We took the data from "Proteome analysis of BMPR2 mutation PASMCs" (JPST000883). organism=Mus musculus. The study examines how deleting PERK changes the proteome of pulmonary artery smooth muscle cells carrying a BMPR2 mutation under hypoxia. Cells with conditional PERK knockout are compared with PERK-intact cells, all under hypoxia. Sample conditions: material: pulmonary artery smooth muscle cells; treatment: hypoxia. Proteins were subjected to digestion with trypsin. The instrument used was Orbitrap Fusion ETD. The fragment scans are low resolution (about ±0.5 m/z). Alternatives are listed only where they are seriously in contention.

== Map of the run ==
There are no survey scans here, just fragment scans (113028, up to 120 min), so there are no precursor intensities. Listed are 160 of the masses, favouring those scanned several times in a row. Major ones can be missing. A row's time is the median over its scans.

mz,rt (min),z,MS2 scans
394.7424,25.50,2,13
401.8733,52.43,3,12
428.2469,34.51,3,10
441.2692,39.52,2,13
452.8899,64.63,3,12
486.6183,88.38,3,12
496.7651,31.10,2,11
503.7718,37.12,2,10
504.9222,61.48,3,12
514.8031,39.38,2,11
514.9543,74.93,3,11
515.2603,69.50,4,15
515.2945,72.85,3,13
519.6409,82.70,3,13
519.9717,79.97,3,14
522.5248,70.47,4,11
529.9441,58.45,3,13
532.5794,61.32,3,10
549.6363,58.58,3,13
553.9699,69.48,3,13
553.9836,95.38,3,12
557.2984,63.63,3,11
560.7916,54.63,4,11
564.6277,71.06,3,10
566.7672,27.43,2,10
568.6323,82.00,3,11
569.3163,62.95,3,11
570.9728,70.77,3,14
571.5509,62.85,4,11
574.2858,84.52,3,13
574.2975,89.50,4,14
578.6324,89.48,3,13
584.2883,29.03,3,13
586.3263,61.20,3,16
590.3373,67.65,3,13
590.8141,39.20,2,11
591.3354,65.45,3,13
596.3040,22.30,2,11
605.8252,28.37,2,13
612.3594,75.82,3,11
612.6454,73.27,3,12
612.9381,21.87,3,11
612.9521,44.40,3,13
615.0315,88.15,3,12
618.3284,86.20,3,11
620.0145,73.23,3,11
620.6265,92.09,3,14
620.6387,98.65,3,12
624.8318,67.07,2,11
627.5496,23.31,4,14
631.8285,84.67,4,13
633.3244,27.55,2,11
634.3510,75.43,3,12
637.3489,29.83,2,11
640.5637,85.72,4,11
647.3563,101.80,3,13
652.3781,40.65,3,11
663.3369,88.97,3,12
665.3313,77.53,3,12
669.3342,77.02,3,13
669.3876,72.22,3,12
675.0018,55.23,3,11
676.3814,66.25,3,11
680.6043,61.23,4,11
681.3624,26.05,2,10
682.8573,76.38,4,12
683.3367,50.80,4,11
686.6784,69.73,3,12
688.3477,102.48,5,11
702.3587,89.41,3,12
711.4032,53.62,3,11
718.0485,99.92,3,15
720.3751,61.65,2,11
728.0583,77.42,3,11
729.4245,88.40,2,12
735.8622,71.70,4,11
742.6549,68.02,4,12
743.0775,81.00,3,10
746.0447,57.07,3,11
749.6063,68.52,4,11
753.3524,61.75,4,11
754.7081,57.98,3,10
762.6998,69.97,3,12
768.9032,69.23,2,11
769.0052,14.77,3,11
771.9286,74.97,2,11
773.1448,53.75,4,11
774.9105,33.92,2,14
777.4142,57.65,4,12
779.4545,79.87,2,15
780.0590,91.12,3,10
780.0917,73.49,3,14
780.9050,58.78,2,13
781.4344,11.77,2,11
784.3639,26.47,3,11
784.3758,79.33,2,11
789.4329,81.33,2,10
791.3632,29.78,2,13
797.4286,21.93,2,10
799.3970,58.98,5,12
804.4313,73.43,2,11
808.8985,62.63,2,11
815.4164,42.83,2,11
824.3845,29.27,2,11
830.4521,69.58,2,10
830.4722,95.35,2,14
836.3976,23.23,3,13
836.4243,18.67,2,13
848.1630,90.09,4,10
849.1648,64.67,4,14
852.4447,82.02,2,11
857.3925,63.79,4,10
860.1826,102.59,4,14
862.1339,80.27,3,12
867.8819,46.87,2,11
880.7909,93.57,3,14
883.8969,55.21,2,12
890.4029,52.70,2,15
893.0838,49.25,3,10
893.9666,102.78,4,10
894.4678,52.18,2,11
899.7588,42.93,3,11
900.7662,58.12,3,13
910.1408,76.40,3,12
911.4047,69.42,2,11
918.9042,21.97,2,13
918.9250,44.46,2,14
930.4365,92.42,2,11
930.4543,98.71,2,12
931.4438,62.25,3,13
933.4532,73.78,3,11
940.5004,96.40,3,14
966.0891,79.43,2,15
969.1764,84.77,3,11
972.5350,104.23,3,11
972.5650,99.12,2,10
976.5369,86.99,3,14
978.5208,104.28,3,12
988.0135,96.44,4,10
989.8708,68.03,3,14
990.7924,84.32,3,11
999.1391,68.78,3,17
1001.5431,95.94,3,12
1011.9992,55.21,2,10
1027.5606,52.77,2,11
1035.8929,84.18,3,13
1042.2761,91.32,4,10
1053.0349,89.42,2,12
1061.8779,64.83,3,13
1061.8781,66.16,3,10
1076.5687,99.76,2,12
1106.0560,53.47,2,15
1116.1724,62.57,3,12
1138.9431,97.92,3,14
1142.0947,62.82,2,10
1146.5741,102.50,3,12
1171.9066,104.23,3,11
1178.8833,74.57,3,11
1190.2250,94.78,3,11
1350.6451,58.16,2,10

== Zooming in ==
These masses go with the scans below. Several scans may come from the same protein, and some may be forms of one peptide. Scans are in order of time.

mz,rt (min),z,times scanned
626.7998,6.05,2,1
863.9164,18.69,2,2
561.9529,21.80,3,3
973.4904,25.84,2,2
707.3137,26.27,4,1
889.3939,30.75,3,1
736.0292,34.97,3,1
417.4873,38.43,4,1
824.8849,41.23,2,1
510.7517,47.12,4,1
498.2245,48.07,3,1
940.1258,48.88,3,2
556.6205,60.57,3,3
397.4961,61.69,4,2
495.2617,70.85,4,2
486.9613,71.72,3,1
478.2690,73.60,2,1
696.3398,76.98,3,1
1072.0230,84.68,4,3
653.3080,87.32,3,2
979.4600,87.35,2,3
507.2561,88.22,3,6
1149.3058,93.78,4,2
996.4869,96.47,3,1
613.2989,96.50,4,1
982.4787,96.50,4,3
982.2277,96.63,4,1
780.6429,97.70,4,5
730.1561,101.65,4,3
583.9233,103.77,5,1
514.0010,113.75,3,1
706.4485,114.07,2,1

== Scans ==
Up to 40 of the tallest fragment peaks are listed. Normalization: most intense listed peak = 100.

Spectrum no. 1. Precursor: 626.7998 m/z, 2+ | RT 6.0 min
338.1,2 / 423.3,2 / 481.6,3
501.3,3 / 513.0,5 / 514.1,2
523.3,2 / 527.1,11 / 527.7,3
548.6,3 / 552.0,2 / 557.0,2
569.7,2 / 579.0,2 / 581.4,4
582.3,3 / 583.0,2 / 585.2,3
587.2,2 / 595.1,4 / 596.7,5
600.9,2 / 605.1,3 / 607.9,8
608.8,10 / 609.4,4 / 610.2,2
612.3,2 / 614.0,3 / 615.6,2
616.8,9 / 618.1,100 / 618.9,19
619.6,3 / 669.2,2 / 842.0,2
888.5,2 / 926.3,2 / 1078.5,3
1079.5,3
Proposed peptide: QAKQESNEYR
Certainty: confident, 98%
Matched peaks: 338.1 (y2); 527.1 (y8(2+)); 585.2 (b5); 1078.5 (b9); 618.1 (prec-H2O(2+)); 1079.5 (b9+i)

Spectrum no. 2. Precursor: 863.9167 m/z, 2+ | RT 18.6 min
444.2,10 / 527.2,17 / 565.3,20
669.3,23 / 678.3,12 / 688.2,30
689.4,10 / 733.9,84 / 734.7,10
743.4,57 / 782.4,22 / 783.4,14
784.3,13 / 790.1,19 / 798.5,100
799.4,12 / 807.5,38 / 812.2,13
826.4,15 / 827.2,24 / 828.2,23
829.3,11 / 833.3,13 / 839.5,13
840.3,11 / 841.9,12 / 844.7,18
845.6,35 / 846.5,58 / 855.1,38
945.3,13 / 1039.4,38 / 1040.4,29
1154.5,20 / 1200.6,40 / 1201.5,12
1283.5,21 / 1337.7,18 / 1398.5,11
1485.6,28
Proposed peptide: LKSDEDQERVHEEL
Certainty: confident, 99%
Matched peaks: 527.2 (y4); 782.4 (y6); 1039.4 (y8); 1154.5 (y9); 1283.5 (y10); 1398.5 (y11); 1485.6 (y12); 743.4 (y12(2+)); 807.5 (y13(2+)); 444.2 (b4); 688.2 (b6); 945.3 (b8); 1200.6 (b10); 1337.7 (b11); 669.3 (b11(2+)); 733.9 (b12(2+)); 798.5 (b13(2+) or y13-H2O(2+)); 855.1 (prec-H2O(2+)); 689.4 (b6+i); 783.4 (y6+i); 1040.4 (y8+i); 1201.5 (b10+i)

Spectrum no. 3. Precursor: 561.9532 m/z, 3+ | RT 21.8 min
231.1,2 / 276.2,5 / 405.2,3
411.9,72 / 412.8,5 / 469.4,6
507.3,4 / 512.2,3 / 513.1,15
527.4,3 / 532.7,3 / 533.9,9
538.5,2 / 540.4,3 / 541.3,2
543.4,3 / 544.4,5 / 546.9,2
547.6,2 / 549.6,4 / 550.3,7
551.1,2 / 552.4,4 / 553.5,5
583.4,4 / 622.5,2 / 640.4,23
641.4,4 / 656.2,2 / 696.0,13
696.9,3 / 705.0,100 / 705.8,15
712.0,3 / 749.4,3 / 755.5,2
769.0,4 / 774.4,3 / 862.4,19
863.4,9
Proposed peptide: FKENVEDGRASIYR
Certainty: confident, 99%
Matched peaks: 411.9 (y7(2+)); 469.4 (y8(2+)); 533.9 (y9(2+)); 583.4 (y10(2+)); 640.4 (y11(2+)); 705.0 (y12(2+)); 769.0 (y13(2+)); 513.1 (y13(3+)); 276.2 (b2); 405.2 (b3); 862.4 (b7); 696.0 (y12-H2O(2+)); 863.4 (b7+i)

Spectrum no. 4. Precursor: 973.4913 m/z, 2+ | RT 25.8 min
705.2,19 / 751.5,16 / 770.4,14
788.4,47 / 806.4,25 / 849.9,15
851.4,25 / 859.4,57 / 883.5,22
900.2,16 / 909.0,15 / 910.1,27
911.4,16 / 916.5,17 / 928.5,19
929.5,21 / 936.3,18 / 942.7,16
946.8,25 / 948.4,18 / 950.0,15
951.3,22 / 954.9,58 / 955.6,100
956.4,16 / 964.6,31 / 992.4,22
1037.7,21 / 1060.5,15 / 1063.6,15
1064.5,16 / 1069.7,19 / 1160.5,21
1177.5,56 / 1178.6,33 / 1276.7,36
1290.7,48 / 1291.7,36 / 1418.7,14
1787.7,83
Proposed peptide: LDNQGKINAWTAQSNSAK
Certainty: confident, 99%
Matched peaks: 705.2 (y7); 806.4 (y8); 992.4 (y9); 1063.6 (y10); 1177.5 (y11); 1290.7 (y12); 1418.7 (y13); 859.4 (y16(2+)); 883.5 (b8); 788.4 (y8-H2O); 1160.5 (y11-NH3); 751.5 (b7-H2O); 964.6 (prec-H2O(2+)); 1178.6 (y11+i); 1291.7 (y12+i)

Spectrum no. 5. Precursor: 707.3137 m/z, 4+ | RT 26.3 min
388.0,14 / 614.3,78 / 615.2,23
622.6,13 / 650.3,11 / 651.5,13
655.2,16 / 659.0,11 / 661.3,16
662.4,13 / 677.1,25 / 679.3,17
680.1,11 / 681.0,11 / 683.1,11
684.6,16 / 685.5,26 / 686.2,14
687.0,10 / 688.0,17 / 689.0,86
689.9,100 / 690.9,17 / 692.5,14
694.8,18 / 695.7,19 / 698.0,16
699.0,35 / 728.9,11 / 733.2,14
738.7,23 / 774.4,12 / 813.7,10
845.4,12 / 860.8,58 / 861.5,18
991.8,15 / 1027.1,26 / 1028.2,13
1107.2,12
Proposed peptide: C(cam)SGTELSLAHC(cam)RHDEEVAC(cam)PEGGVR
Certainty: fairly confident, 90%
Matched peaks: 614.3 (y6); 774.4 (y7); 845.4 (y8); 860.8 (y23(3+)); 991.8 (b17(2+)); 1027.1 (b18(2+)); 1107.2 (b19(2+)); 738.7 (b19(3+)); 615.2 (y6+i)

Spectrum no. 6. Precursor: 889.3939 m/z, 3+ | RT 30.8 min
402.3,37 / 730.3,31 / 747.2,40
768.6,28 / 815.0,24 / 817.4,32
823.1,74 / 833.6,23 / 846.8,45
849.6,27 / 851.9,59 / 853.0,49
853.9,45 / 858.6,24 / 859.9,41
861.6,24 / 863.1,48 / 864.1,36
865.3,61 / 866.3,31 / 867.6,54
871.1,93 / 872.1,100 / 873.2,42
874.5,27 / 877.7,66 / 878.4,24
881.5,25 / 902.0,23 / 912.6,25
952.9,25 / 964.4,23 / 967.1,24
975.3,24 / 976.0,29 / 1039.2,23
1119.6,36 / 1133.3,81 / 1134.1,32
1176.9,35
Proposed peptide: SIIDC(cam)KFNTESQGC(cam)NHEEDAGVR
Certainty: fairly confident, 90%
Matched peaks: 402.3 (y4); 912.6 (y8); 902.0 (y16(2+)); 975.3 (y17(2+)); 1039.2 (y18(2+)); 1119.6 (y19(2+)); 1176.9 (y20(2+)); 877.7 (b15(2+)); 1133.3 (b19(2+))

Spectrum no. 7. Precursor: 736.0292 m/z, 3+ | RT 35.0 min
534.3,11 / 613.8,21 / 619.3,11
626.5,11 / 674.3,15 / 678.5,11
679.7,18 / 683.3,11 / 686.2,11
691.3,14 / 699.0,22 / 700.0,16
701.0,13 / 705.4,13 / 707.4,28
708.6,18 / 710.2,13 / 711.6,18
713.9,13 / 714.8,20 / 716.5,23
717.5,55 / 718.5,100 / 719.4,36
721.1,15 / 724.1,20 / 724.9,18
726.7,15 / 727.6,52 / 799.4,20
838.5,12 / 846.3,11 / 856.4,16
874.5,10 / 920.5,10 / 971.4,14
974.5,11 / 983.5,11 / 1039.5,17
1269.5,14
Proposed peptide: KLEEDQIIMEDQN(deam)C(cam)KLAK
Certainty: doubtful, 25%
Close rivals: KLEEDQIIMEDQ(deam)NC(cam)KLAK [doubtful, 15%]
Matched peaks (first sequence): 1039.5 (y17(2+)); 856.4 (b7); 874.5 (b14(2+)); 716.5 (y6-H2O); 838.5 (b7-H2O); 619.3 (y5 or y10(2+))

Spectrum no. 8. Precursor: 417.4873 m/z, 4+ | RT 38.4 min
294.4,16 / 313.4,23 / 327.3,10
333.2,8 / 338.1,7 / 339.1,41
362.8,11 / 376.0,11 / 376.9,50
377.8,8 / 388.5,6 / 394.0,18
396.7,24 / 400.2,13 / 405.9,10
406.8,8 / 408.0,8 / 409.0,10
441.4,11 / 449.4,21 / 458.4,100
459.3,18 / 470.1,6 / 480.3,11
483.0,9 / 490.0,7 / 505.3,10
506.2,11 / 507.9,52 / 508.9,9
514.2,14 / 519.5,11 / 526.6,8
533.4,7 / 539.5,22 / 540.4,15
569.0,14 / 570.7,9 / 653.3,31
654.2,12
Proposed peptide: THLPGFVEQAGALKAK
Certainty: confident, 99%
Matched peaks: 394.0 (y8(2+)); 458.4 (y9(2+)); 507.9 (y10(2+)); 339.1 (y10(3+)); 506.2 (b5); 653.3 (b6); 327.3 (b6(2+)); 376.9 (b7(2+)); 505.3 (b9(2+)); 441.4 (b8(2+) or y4-H2O); 449.4 (b4 or y9-H2O(2+)); 654.2 (b6+i)

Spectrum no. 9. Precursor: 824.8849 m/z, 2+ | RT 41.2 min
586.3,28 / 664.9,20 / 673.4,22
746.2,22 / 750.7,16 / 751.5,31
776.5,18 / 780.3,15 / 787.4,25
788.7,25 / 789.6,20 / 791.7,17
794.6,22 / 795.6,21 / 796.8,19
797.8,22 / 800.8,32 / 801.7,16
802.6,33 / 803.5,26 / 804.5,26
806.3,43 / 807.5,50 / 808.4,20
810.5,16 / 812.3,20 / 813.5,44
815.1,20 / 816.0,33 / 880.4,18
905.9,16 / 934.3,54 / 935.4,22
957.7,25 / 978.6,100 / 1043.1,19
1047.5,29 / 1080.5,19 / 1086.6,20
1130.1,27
Proposed peptide: GMDQGLLGMC(cam)PGEKR
Certainty: fairly confident, 90%
Matched peaks: 586.3 (y5); 746.2 (y6); 934.3 (y8); 1047.5 (y9); 673.4 (y12(2+)); 816.0 (prec-H2O(2+)); 935.4 (y8+i)

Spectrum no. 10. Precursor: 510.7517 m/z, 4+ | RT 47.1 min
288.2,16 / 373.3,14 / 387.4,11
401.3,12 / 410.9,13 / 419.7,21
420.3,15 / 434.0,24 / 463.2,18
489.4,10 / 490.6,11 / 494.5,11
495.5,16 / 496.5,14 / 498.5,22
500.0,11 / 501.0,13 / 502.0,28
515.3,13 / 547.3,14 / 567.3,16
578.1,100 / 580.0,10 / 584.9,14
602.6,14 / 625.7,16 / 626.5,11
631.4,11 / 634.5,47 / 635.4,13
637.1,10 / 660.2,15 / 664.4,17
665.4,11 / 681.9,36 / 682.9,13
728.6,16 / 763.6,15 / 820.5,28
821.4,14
Proposed peptide: WKDDDISQKDMYNIIR
Certainty: confident, 99%
Matched peaks: 288.2 (y2); 401.3 (y3); 515.3 (y4); 634.5 (y10(2+)); 660.2 (b5); 387.4 (b6(2+)); 681.9 (b11(2+)); 763.6 (b12(2+)); 820.5 (b13(2+))

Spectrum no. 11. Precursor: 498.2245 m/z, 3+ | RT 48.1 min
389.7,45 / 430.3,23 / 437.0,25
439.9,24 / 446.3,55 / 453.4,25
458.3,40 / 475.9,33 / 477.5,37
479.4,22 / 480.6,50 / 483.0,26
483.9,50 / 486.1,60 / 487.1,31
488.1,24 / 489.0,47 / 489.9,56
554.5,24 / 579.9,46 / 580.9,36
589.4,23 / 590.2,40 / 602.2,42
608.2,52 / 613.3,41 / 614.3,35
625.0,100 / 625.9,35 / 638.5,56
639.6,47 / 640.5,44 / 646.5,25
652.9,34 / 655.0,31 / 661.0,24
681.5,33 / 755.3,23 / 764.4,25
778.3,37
Against scan 9, the neutral mass is about 156.10 Da lighter. Shifted by that mass: that scan's y5 to 430.3 (y4 here), y6 to 590.2 (y5 here), y8 to 778.3 (y7 here).
Proposed peptide: GMDQGLLGMC(cam)PGEK
Certainty: fairly confident, 90%
Matched peaks: 430.3 (y4); 590.2 (y5); 778.3 (y7); 389.7 (y7(2+)); 446.3 (y8(2+)); 652.9 (y12(2+)); 489.0 (b5); 602.2 (b6)

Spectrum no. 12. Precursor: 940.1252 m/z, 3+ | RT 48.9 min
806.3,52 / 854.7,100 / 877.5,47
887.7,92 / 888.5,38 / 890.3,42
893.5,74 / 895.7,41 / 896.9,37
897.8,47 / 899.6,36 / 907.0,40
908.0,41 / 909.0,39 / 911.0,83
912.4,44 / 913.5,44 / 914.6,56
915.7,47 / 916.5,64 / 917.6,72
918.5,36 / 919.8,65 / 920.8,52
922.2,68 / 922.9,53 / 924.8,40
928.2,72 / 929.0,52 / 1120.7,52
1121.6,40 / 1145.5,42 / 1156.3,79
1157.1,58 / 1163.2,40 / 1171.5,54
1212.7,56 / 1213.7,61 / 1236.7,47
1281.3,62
Proposed peptide: EKHLAAENRLTEMETMQSQLMAEK
Certainty: fairly confident, 90%
Matched peaks: 806.3 (y7); 1120.7 (y19(2+)); 1156.3 (y20(2+)); 1212.7 (y21(2+)); 1281.3 (y22(2+)); 893.5 (b8); 877.5 (b15(2+)); 1236.7 (b21(2+))

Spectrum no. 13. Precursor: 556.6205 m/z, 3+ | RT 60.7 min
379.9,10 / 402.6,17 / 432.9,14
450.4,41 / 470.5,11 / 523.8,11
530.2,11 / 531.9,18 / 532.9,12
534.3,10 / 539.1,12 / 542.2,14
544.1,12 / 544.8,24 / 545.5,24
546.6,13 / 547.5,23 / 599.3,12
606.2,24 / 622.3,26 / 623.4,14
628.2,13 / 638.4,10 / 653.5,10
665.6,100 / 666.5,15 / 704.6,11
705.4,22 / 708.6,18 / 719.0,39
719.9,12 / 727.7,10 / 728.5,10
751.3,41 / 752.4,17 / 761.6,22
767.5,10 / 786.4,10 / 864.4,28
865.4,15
Proposed peptide: VNMFNPTLEAQYIK
Certainty: fairly confident, 90%
Matched peaks: 622.3 (y5); 751.3 (y6); 864.4 (y7); 432.9 (y7(2+)); 531.9 (y9(2+)); 606.2 (b5); 402.6 (b7(2+)); 523.8 (b9(2+)); 761.6 (b13(2+)); 719.0 (y12-H2O(2+)); 450.4 (b8-H2O(2+)); 752.4 (y6+i); 865.4 (y7+i)

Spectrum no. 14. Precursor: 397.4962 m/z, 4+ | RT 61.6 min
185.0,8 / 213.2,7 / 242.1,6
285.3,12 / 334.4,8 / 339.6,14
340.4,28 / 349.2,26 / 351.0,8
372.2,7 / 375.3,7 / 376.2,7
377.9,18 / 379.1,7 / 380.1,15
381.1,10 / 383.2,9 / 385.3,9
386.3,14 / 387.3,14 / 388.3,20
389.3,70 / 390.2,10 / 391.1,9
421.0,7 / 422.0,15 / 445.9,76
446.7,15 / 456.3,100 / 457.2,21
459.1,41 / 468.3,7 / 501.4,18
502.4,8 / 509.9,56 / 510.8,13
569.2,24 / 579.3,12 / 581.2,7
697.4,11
Proposed peptide: VISGVLQLGNIAFKK
Certainty: fairly confident, 90%
Matched peaks: 422.0 (y3); 389.3 (y7(2+)); 445.9 (y8(2+)); 509.9 (y9(2+)); 377.9 (y10(3+)); 459.1 (y13(3+)); 213.2 (b2); 456.3 (b5); 569.2 (b6); 697.4 (b7); 349.2 (b7(2+)); 185.0 (a2); 340.4 (y9(3+) or b7-H2O(2+)); 457.2 (b5+i)

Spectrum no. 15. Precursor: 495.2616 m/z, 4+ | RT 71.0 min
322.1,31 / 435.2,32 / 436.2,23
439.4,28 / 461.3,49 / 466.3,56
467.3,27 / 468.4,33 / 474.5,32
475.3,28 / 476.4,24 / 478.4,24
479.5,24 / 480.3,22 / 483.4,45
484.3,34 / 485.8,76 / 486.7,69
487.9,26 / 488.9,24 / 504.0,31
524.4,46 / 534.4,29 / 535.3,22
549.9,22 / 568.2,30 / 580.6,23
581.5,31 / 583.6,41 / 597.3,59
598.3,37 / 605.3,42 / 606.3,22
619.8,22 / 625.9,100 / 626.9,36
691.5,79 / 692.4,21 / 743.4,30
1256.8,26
Proposed peptide: RLPVMMDEALNYLEKR
Certainty: fairly confident, 90%
Matched peaks: 468.4 (y7(2+)); 504.0 (y8(2+)); 568.2 (y9(2+)); 625.9 (y10(2+)); 691.5 (y11(2+)); 461.3 (y11(3+)); 466.3 (b4); 597.3 (b5)

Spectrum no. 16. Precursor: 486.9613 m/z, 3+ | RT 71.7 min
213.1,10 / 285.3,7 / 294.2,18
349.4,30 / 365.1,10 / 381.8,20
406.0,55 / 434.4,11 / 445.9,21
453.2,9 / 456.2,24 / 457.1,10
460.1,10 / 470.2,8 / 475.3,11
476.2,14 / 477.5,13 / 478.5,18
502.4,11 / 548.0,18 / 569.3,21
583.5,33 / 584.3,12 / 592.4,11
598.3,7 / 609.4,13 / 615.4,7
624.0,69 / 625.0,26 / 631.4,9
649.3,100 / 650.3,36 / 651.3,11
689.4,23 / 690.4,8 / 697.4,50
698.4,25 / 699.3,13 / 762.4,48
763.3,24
Relative to scan 14, this peptide measures about 128.09 Da lighter. The peaks in common include scan 14's b2, b5, b6, b7 and b7(2+). Moved by the same mass, divided by the ion's charge: scan 14's y3 to 294.2 (y2 here), y8(2+) to 381.8 (y7(2+) here), y9(2+) to 445.9 (y8(2+) here).
Proposed peptide: VISGVLQLGNIAFK
Certainty: confident, 99%
Matched peaks: 294.2 (y2); 365.1 (y3); 592.4 (y5); 649.3 (y6); 762.4 (y7); 381.8 (y7(2+)); 445.9 (y8(2+)); 502.4 (y9(2+)); 624.0 (y12(2+)); 213.1 (b2); 456.2 (b5); 569.3 (b6); 285.3 (b6(2+)); 697.4 (b7); 349.4 (b7(2+)); 406.0 (b8(2+)); 434.4 (b9(2+)); 548.0 (b11(2+)); 583.5 (b12(2+)); 631.4 (y6-H2O); 457.1 (b5+i); 650.3 (y6+i); 698.4 (b7+i); 763.3 (y7+i)

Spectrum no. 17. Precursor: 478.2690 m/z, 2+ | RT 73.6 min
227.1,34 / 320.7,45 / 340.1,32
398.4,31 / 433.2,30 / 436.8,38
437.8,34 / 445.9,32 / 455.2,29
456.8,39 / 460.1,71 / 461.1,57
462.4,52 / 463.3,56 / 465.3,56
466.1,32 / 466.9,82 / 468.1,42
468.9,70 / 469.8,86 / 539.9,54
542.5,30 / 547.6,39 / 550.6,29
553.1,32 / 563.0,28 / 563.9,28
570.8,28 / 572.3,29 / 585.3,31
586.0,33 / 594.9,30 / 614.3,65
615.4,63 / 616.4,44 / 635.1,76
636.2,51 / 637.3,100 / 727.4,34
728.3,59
Proposed peptide: LNLGPAGSAR
Certainty: fairly confident, 90%
Matched peaks: 728.3 (y8); 398.4 (b4)

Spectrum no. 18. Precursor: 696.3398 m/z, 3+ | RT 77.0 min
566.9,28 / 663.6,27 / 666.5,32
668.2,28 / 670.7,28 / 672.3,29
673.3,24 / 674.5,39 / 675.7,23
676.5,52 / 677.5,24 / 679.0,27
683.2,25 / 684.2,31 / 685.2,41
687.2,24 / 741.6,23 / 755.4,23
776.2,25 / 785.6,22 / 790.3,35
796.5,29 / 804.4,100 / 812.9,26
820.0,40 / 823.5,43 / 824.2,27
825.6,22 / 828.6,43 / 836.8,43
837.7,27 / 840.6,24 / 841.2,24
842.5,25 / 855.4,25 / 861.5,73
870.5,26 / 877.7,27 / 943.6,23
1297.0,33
Proposed peptide: unassigned

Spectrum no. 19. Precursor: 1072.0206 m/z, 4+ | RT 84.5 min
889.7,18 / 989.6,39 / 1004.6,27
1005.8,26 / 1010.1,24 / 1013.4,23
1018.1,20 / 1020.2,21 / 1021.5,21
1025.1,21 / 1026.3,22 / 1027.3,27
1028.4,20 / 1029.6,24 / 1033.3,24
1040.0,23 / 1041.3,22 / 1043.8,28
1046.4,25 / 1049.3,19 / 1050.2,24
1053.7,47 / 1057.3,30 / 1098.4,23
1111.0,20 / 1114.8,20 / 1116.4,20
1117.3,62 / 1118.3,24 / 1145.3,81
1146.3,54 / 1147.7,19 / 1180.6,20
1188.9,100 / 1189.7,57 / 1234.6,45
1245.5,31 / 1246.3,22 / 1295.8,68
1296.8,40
Proposed peptide: C(cam)PAGVVPAC(cam)HNSEDTVTISGPQAAVN(deam)EFVEQLKQEGVFAK
Certainty: doubtful, 25%
Close rivals: C(cam)PAGVVPAC(cam)HN(deam)SEDTVTISGPQAAVNEFVEQLKQEGVFAK [doubtful, 15%]; C(cam)PAGVVPAC(cam)HNSEDTVTISGPQAAVNEFVEQLKQ(deam)EGVFAK [doubtful, 15%]; C(cam)PAGVVPAC(cam)HNSEDTVTISGPQAAVNEFVEQ(deam)LKQEGVFAK [doubtful, 10%]
Matched peaks (first sequence): 1147.7 (y10); 1117.3 (y20(2+)); 1188.9 (y22(2+)); 1245.5 (y23(2+)); 1049.3 (b10); 1027.3 (b20(2+)); 1145.3 (y21(2+) or b11-H2O)

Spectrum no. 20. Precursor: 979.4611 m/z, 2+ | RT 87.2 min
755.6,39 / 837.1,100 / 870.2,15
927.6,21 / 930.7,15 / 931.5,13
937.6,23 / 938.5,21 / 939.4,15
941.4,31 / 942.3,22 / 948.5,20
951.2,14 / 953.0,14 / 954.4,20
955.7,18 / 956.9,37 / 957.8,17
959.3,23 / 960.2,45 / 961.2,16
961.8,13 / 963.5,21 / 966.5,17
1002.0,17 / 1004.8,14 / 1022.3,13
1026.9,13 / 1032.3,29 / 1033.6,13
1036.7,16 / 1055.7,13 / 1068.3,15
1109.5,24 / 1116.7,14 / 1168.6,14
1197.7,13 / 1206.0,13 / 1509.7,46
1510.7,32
Proposed peptide: WVYPSEQMFWNAMLR
Certainty: fairly confident, 90%
Matched peaks: 937.6 (y7); 1068.3 (y8); 1509.7 (y12); 755.6 (y12(2+)); 837.1 (y13(2+)); 1168.6 (b9); 1510.7 (y12+i)

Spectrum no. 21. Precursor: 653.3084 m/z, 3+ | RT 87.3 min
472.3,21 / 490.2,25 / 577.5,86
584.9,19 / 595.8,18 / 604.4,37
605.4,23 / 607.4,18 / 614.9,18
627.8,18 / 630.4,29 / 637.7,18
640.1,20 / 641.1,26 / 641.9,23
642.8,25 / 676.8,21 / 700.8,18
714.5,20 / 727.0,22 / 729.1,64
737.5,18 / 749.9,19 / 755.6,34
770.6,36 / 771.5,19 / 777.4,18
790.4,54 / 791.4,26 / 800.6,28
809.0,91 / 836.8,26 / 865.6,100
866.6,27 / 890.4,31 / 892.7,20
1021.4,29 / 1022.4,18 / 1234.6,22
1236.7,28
Proposed peptide: WVYPSEQMFWNAMLR
Certainty: confident, 99%
Matched peaks: 490.2 (y4); 604.4 (y5); 790.4 (y6); 755.6 (y12(2+)); 836.8 (y13(2+)); 890.4 (b7); 1021.4 (b8); 584.9 (b9(2+)); 770.6 (b12(2+)); 892.7 (b14(2+)); 472.3 (y4-H2O); 791.4 (y6+i); 1022.4 (b8+i)

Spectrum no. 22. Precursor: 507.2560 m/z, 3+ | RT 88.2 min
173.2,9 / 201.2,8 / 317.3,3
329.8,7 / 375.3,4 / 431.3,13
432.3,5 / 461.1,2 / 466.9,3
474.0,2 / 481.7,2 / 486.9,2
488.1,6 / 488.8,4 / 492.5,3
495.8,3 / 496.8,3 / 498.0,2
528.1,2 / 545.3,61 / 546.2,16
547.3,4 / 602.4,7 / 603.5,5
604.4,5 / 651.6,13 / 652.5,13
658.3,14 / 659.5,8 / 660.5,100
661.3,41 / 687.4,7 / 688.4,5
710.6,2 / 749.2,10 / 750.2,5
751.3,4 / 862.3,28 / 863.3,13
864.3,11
Proposed peptide: none found

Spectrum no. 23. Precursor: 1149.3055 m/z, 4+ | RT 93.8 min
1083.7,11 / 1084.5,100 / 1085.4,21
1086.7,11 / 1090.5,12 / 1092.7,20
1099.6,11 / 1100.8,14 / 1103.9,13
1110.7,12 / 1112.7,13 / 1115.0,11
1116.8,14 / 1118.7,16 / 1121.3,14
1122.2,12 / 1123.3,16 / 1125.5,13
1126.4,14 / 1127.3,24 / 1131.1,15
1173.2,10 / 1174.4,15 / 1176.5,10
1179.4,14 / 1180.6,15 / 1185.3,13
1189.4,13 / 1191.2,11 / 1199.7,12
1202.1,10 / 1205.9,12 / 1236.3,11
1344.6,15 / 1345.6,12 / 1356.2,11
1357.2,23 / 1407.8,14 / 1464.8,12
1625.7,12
Proposed peptide: no confident match

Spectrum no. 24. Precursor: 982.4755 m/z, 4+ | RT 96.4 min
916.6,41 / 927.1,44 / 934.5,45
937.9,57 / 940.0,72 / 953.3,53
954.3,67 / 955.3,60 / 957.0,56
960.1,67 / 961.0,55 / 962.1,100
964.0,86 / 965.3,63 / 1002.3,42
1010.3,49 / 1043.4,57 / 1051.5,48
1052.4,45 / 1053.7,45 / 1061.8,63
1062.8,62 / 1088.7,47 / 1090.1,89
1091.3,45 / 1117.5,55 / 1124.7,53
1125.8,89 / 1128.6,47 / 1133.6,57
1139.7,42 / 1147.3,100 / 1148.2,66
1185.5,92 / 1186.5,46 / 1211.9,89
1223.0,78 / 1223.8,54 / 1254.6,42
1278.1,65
Proposed peptide: LGSDEKEIMKELMEN(deam)GPVQALMEVHEDFFLYQR
Certainty: doubtful, 30%
Close rivals: LGSDEKEIMKELMENGPVQALMEVHEDFFLYQR with an M+1 precursor [doubtful, 15%]
Matched peaks (first sequence): 1117.5 (y8); 1254.6 (y9); 1061.8 (y17(2+)); 1090.1 (y18(2+))

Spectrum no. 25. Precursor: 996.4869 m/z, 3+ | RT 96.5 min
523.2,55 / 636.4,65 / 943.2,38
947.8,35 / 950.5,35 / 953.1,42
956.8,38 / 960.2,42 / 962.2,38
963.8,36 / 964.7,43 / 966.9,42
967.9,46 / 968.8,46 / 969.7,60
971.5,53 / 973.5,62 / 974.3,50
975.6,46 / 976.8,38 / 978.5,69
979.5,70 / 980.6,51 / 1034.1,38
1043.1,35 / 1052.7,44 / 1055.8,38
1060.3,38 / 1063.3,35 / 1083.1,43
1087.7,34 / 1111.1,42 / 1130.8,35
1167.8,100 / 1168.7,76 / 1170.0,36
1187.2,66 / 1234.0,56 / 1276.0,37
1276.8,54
Proposed peptide: IQENIQVFDFQLSDEEMATILSFNR
Certainty: tentative, 60%
Matched peaks: 523.2 (y4); 636.4 (y5); 1052.7 (y9); 1087.7 (b9); 1034.1 (b17(2+)); 1276.8 (b22(2+))

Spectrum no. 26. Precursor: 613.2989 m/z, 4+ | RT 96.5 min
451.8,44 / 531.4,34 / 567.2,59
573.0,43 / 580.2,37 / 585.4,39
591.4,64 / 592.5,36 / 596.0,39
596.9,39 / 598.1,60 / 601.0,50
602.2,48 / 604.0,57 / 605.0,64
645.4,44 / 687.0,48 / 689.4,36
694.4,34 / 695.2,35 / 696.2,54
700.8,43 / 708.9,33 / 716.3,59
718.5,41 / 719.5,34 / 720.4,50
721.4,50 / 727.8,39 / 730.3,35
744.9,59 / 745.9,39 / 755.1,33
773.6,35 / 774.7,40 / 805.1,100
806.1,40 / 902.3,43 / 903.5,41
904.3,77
Proposed peptide: EVQSEFIEVMNEIWANDQIR
Certainty: fairly confident, 90%
Matched peaks: 531.4 (y4); 645.4 (y5); 716.3 (y6); 902.3 (y7); 695.2 (y11(2+)); 744.9 (y12(2+)); 720.4 (b6); 596.9 (b10(2+)); 718.5 (b12(2+))

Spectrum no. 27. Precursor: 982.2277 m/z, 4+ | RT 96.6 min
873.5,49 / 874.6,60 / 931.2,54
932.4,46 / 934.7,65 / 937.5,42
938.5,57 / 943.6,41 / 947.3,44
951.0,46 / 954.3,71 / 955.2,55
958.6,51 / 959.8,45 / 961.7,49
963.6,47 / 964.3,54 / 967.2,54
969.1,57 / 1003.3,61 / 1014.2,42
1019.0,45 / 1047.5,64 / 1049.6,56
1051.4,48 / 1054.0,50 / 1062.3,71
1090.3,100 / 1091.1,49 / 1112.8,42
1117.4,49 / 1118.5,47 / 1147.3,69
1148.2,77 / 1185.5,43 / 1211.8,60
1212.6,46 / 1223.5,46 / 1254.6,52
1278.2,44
Proposed peptide: LGSDEKEIMKELMENGPVQALMEVHEDFFLYQR
Certainty: fairly confident, 90%
Matched peaks: 873.5 (y6); 1117.4 (y8); 1254.6 (y9); 1090.3 (y18(2+)); 1147.3 (y19(2+)); 1211.8 (y20(2+)); 1003.3 (b9)

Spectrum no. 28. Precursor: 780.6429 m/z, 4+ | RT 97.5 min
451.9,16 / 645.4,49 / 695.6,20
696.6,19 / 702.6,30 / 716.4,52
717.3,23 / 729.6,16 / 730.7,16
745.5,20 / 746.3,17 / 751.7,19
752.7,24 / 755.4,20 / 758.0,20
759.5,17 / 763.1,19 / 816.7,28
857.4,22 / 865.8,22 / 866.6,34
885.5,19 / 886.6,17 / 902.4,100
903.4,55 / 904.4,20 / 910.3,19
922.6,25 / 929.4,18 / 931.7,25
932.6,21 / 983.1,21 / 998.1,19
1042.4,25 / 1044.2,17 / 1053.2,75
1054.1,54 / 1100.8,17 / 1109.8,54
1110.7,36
Compared with scan 26, this peptide measures about 669.38 Da heavier. The peaks in common include that scan's y5, y6 and y7. Shifted by that mass, divided by the ion's charge: that scan's b10(2+) to 931.7 (b16(2+) here), b12(2+) to 1053.2 (b18(2+) here).
Proposed peptide: VNTLNKEVQSEFIEVMNEIWANDQIR
Certainty: fairly confident, 90%
Matched peaks: 645.4 (y5); 716.4 (y6); 902.4 (y7); 451.9 (y7(2+)); 816.7 (b14(2+)); 931.7 (b16(2+)); 1053.2 (b18(2+)); 1109.8 (b19(2+)); 922.6 (b16-H2O(2+)); 1044.2 (b18-H2O(2+)); 695.6 (b12(2+) or y11(2+)); 865.8 (y14(2+) or b15(2+)); 717.3 (y6+i); 903.4 (y7+i)

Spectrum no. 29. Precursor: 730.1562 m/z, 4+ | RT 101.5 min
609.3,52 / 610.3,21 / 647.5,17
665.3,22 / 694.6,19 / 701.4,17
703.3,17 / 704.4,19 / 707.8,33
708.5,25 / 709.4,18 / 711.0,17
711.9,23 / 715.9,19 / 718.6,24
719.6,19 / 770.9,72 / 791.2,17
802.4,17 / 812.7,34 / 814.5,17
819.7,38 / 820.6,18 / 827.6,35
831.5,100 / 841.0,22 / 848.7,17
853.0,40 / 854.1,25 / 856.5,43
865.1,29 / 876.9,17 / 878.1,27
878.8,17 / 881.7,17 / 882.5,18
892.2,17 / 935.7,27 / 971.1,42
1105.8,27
Proposed peptide: ILVVGIGNSAADIASELSKTAAQVFVSTR
Certainty: fairly confident, 90%
Matched peaks: 609.3 (y5); 708.5 (y6); 1105.8 (b23(2+)); 812.7 (y15(2+) or b17(2+)); 610.3 (y5+i)

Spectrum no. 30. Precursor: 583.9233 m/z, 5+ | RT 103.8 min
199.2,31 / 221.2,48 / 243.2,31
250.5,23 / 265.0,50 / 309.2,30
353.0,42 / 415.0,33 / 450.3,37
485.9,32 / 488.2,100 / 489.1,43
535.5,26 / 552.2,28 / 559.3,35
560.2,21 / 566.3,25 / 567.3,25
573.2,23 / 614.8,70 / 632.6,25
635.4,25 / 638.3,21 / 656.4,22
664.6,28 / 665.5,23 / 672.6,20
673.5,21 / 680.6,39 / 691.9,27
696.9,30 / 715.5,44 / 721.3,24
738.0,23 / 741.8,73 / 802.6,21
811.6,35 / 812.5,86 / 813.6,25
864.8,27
Proposed peptide: VGAGAPVYLAAVLEYLTAEILELAGNAAR
Certainty: fairly confident, 90%
Matched peaks: 488.2 (y5); 559.3 (y6); 672.6 (y7); 721.3 (y14(2+)); 552.2 (b7); 715.5 (b8); 656.4 (b14(2+)); 738.0 (b15(2+)); 489.1 (y5+i)

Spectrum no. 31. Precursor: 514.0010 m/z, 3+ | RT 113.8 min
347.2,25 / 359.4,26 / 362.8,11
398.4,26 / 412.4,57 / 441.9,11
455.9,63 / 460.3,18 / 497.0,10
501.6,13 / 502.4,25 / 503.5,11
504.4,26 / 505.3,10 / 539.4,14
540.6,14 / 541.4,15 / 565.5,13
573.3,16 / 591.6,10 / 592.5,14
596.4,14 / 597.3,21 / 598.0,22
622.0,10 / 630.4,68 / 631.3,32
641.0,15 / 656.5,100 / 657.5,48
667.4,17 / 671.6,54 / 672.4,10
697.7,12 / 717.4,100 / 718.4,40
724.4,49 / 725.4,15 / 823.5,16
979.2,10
Proposed peptide: KVVVIGAGVSGLISLK
Certainty: confident, 99%
Matched peaks: 347.2 (y3); 460.3 (y4); 573.3 (y5); 630.4 (y6); 717.4 (y7); 359.4 (y7(2+)); 501.6 (y11(2+)); 539.4 (b5); 596.4 (b6); 667.4 (b7); 724.4 (b8); 362.8 (b8(2+)); 823.5 (b9); 412.4 (b9(2+)); 455.9 (b10(2+)); 597.3 (b13(2+)); 641.0 (b14(2+)); 697.7 (b15(2+) or y15-H2O(2+)); 631.3 (y6+i); 718.4 (y7+i); 725.4 (b8+i)

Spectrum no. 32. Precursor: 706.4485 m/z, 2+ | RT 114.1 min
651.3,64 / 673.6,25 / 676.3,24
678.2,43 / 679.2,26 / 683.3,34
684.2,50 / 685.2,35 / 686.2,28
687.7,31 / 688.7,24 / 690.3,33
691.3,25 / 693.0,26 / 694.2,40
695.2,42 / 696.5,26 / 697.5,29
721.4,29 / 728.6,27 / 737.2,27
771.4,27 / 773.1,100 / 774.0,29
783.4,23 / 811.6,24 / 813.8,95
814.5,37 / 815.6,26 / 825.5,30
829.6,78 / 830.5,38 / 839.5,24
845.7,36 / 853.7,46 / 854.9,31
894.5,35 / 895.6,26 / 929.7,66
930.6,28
Proposed peptide: VVVIGAGVSGLISLK
Certainty: tentative, 60%
Matched peaks: 839.5 (b10); 697.5 (prec-H2O(2+))

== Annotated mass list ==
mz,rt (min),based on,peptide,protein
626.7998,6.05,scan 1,QAKQESNEYR,Vim
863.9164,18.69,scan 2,LKSDEDQERVHEEL,Fkbp10
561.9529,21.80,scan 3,FKENVEDGRASIYR,Fmo2
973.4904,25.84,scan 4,LDNQGKINAWTAQSNSAK,Mfge8
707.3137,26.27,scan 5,C(cam)SGTELSLAHC(cam)RHDEEVAC(cam)PEGGVR,Loxl2
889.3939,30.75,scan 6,SIIDC(cam)KFNTESQGC(cam)NHEEDAGVR,Loxl2
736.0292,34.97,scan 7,KLEEDQIIMEDQN(deam)C(cam)KLAK (only a guess),"Myh9, if the peptide is right"
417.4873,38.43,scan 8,THLPGFVEQAGALKAK,Prdx5
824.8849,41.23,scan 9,GMDQGLLGMC(cam)PGEKR,Fkbp10
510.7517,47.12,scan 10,WKDDDISQKDMYNIIR,Hccs
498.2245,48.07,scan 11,GMDQGLLGMC(cam)PGEK,Fkbp10
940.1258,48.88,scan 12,EKHLAAENRLTEMETMQSQLMAEK,Myh9
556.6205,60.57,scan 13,VNMFNPTLEAQYIK,Mfge8
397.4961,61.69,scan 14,VISGVLQLGNIAFKK,Myh9
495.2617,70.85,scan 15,RLPVMMDEALNYLEKR,Alg5
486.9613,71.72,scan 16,VISGVLQLGNIAFK,Myh9
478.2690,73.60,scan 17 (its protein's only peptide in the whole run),LNLGPAGSAR,Meox1 (rests on one peptide)
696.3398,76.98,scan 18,unassigned,-
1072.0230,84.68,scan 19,C(cam)PAGVVPAC(cam)HNSEDTVTISGPQAAVN(deam)EFVEQLKQEGVFAK (only a guess),"Fasn, if the peptide is right"
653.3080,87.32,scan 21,WVYPSEQMFWNAMLR,Hccs
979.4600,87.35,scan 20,WVYPSEQMFWNAMLR,Hccs
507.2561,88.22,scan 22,unassigned,-
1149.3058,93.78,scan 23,unassigned,-
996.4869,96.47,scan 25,IQENIQVFDFQLSDEEMATILSFNR (uncertain),"Akr1b8, if the peptide is right"
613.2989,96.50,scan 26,EVQSEFIEVMNEIWANDQIR,Hadha
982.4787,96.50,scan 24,LGSDEKEIMKELMEN(deam)GPVQALMEVHEDFFLYQR (only a guess),"Tinagl1, if the peptide is right"
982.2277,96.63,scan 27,LGSDEKEIMKELMENGPVQALMEVHEDFFLYQR,Tinagl1
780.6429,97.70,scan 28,VNTLNKEVQSEFIEVMNEIWANDQIR,Hadha
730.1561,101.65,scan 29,ILVVGIGNSAADIASELSKTAAQVFVSTR,Fmo2
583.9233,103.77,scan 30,VGAGAPVYLAAVLEYLTAEILELAGNAAR,H2ac4 (or a close relative)
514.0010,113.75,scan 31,KVVVIGAGVSGLISLK,Fmo2
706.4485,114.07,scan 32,VVVIGAGVSGLISLK (uncertain),"Fmo2, if the peptide is right"

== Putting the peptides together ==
- Scans 2, 9 and 11: 3 peptides of Peptidyl-prolyl cis-trans isomerase FKBP10 (Fkbp10, Q61576). These scans cover residues 212-226 and 568-581 of its 581 residues.
- Scans 3, 29 and 31: 3 peptides of Dimethylaniline monooxygenase [N-oxide-forming] 2 (Fmo2, Q8K2I3). These scans cover residues 4-19, 43-56 and 187-215 of its 535 residues. Scan 32 may belong here too.
- Scans 4 and 13: 2 peptides of Lactadherin (Mfge8, P21956). These scans cover residues 271-284 and 347-364 of its 463 residues.
- Scans 5 and 6: 2 peptides of Lysyl oxidase homolog 2 (Loxl2, P58022). These scans cover residues 404-426 and 514-538 of its 776 residues.
- Scans 10, 20 and 21: 2 peptides of Holocytochrome c-type synthase (Hccs, P53702). These scans cover residues 122-136 and 141-156 of its 272 residues.
- Scans 12, 14 and 16: 3 peptides of Myosin-9 (Myh9, Q8VDD5). These scans cover residues 342-356 and 859-882 of its 1960 residues. Scan 7 may belong here too.
- Scans 26 and 28: 2 peptides of Trifunctional enzyme subunit alpha, mitochondrial (Hadha, Q8BMS1). These scans cover residues 61-86 of its 763 residues.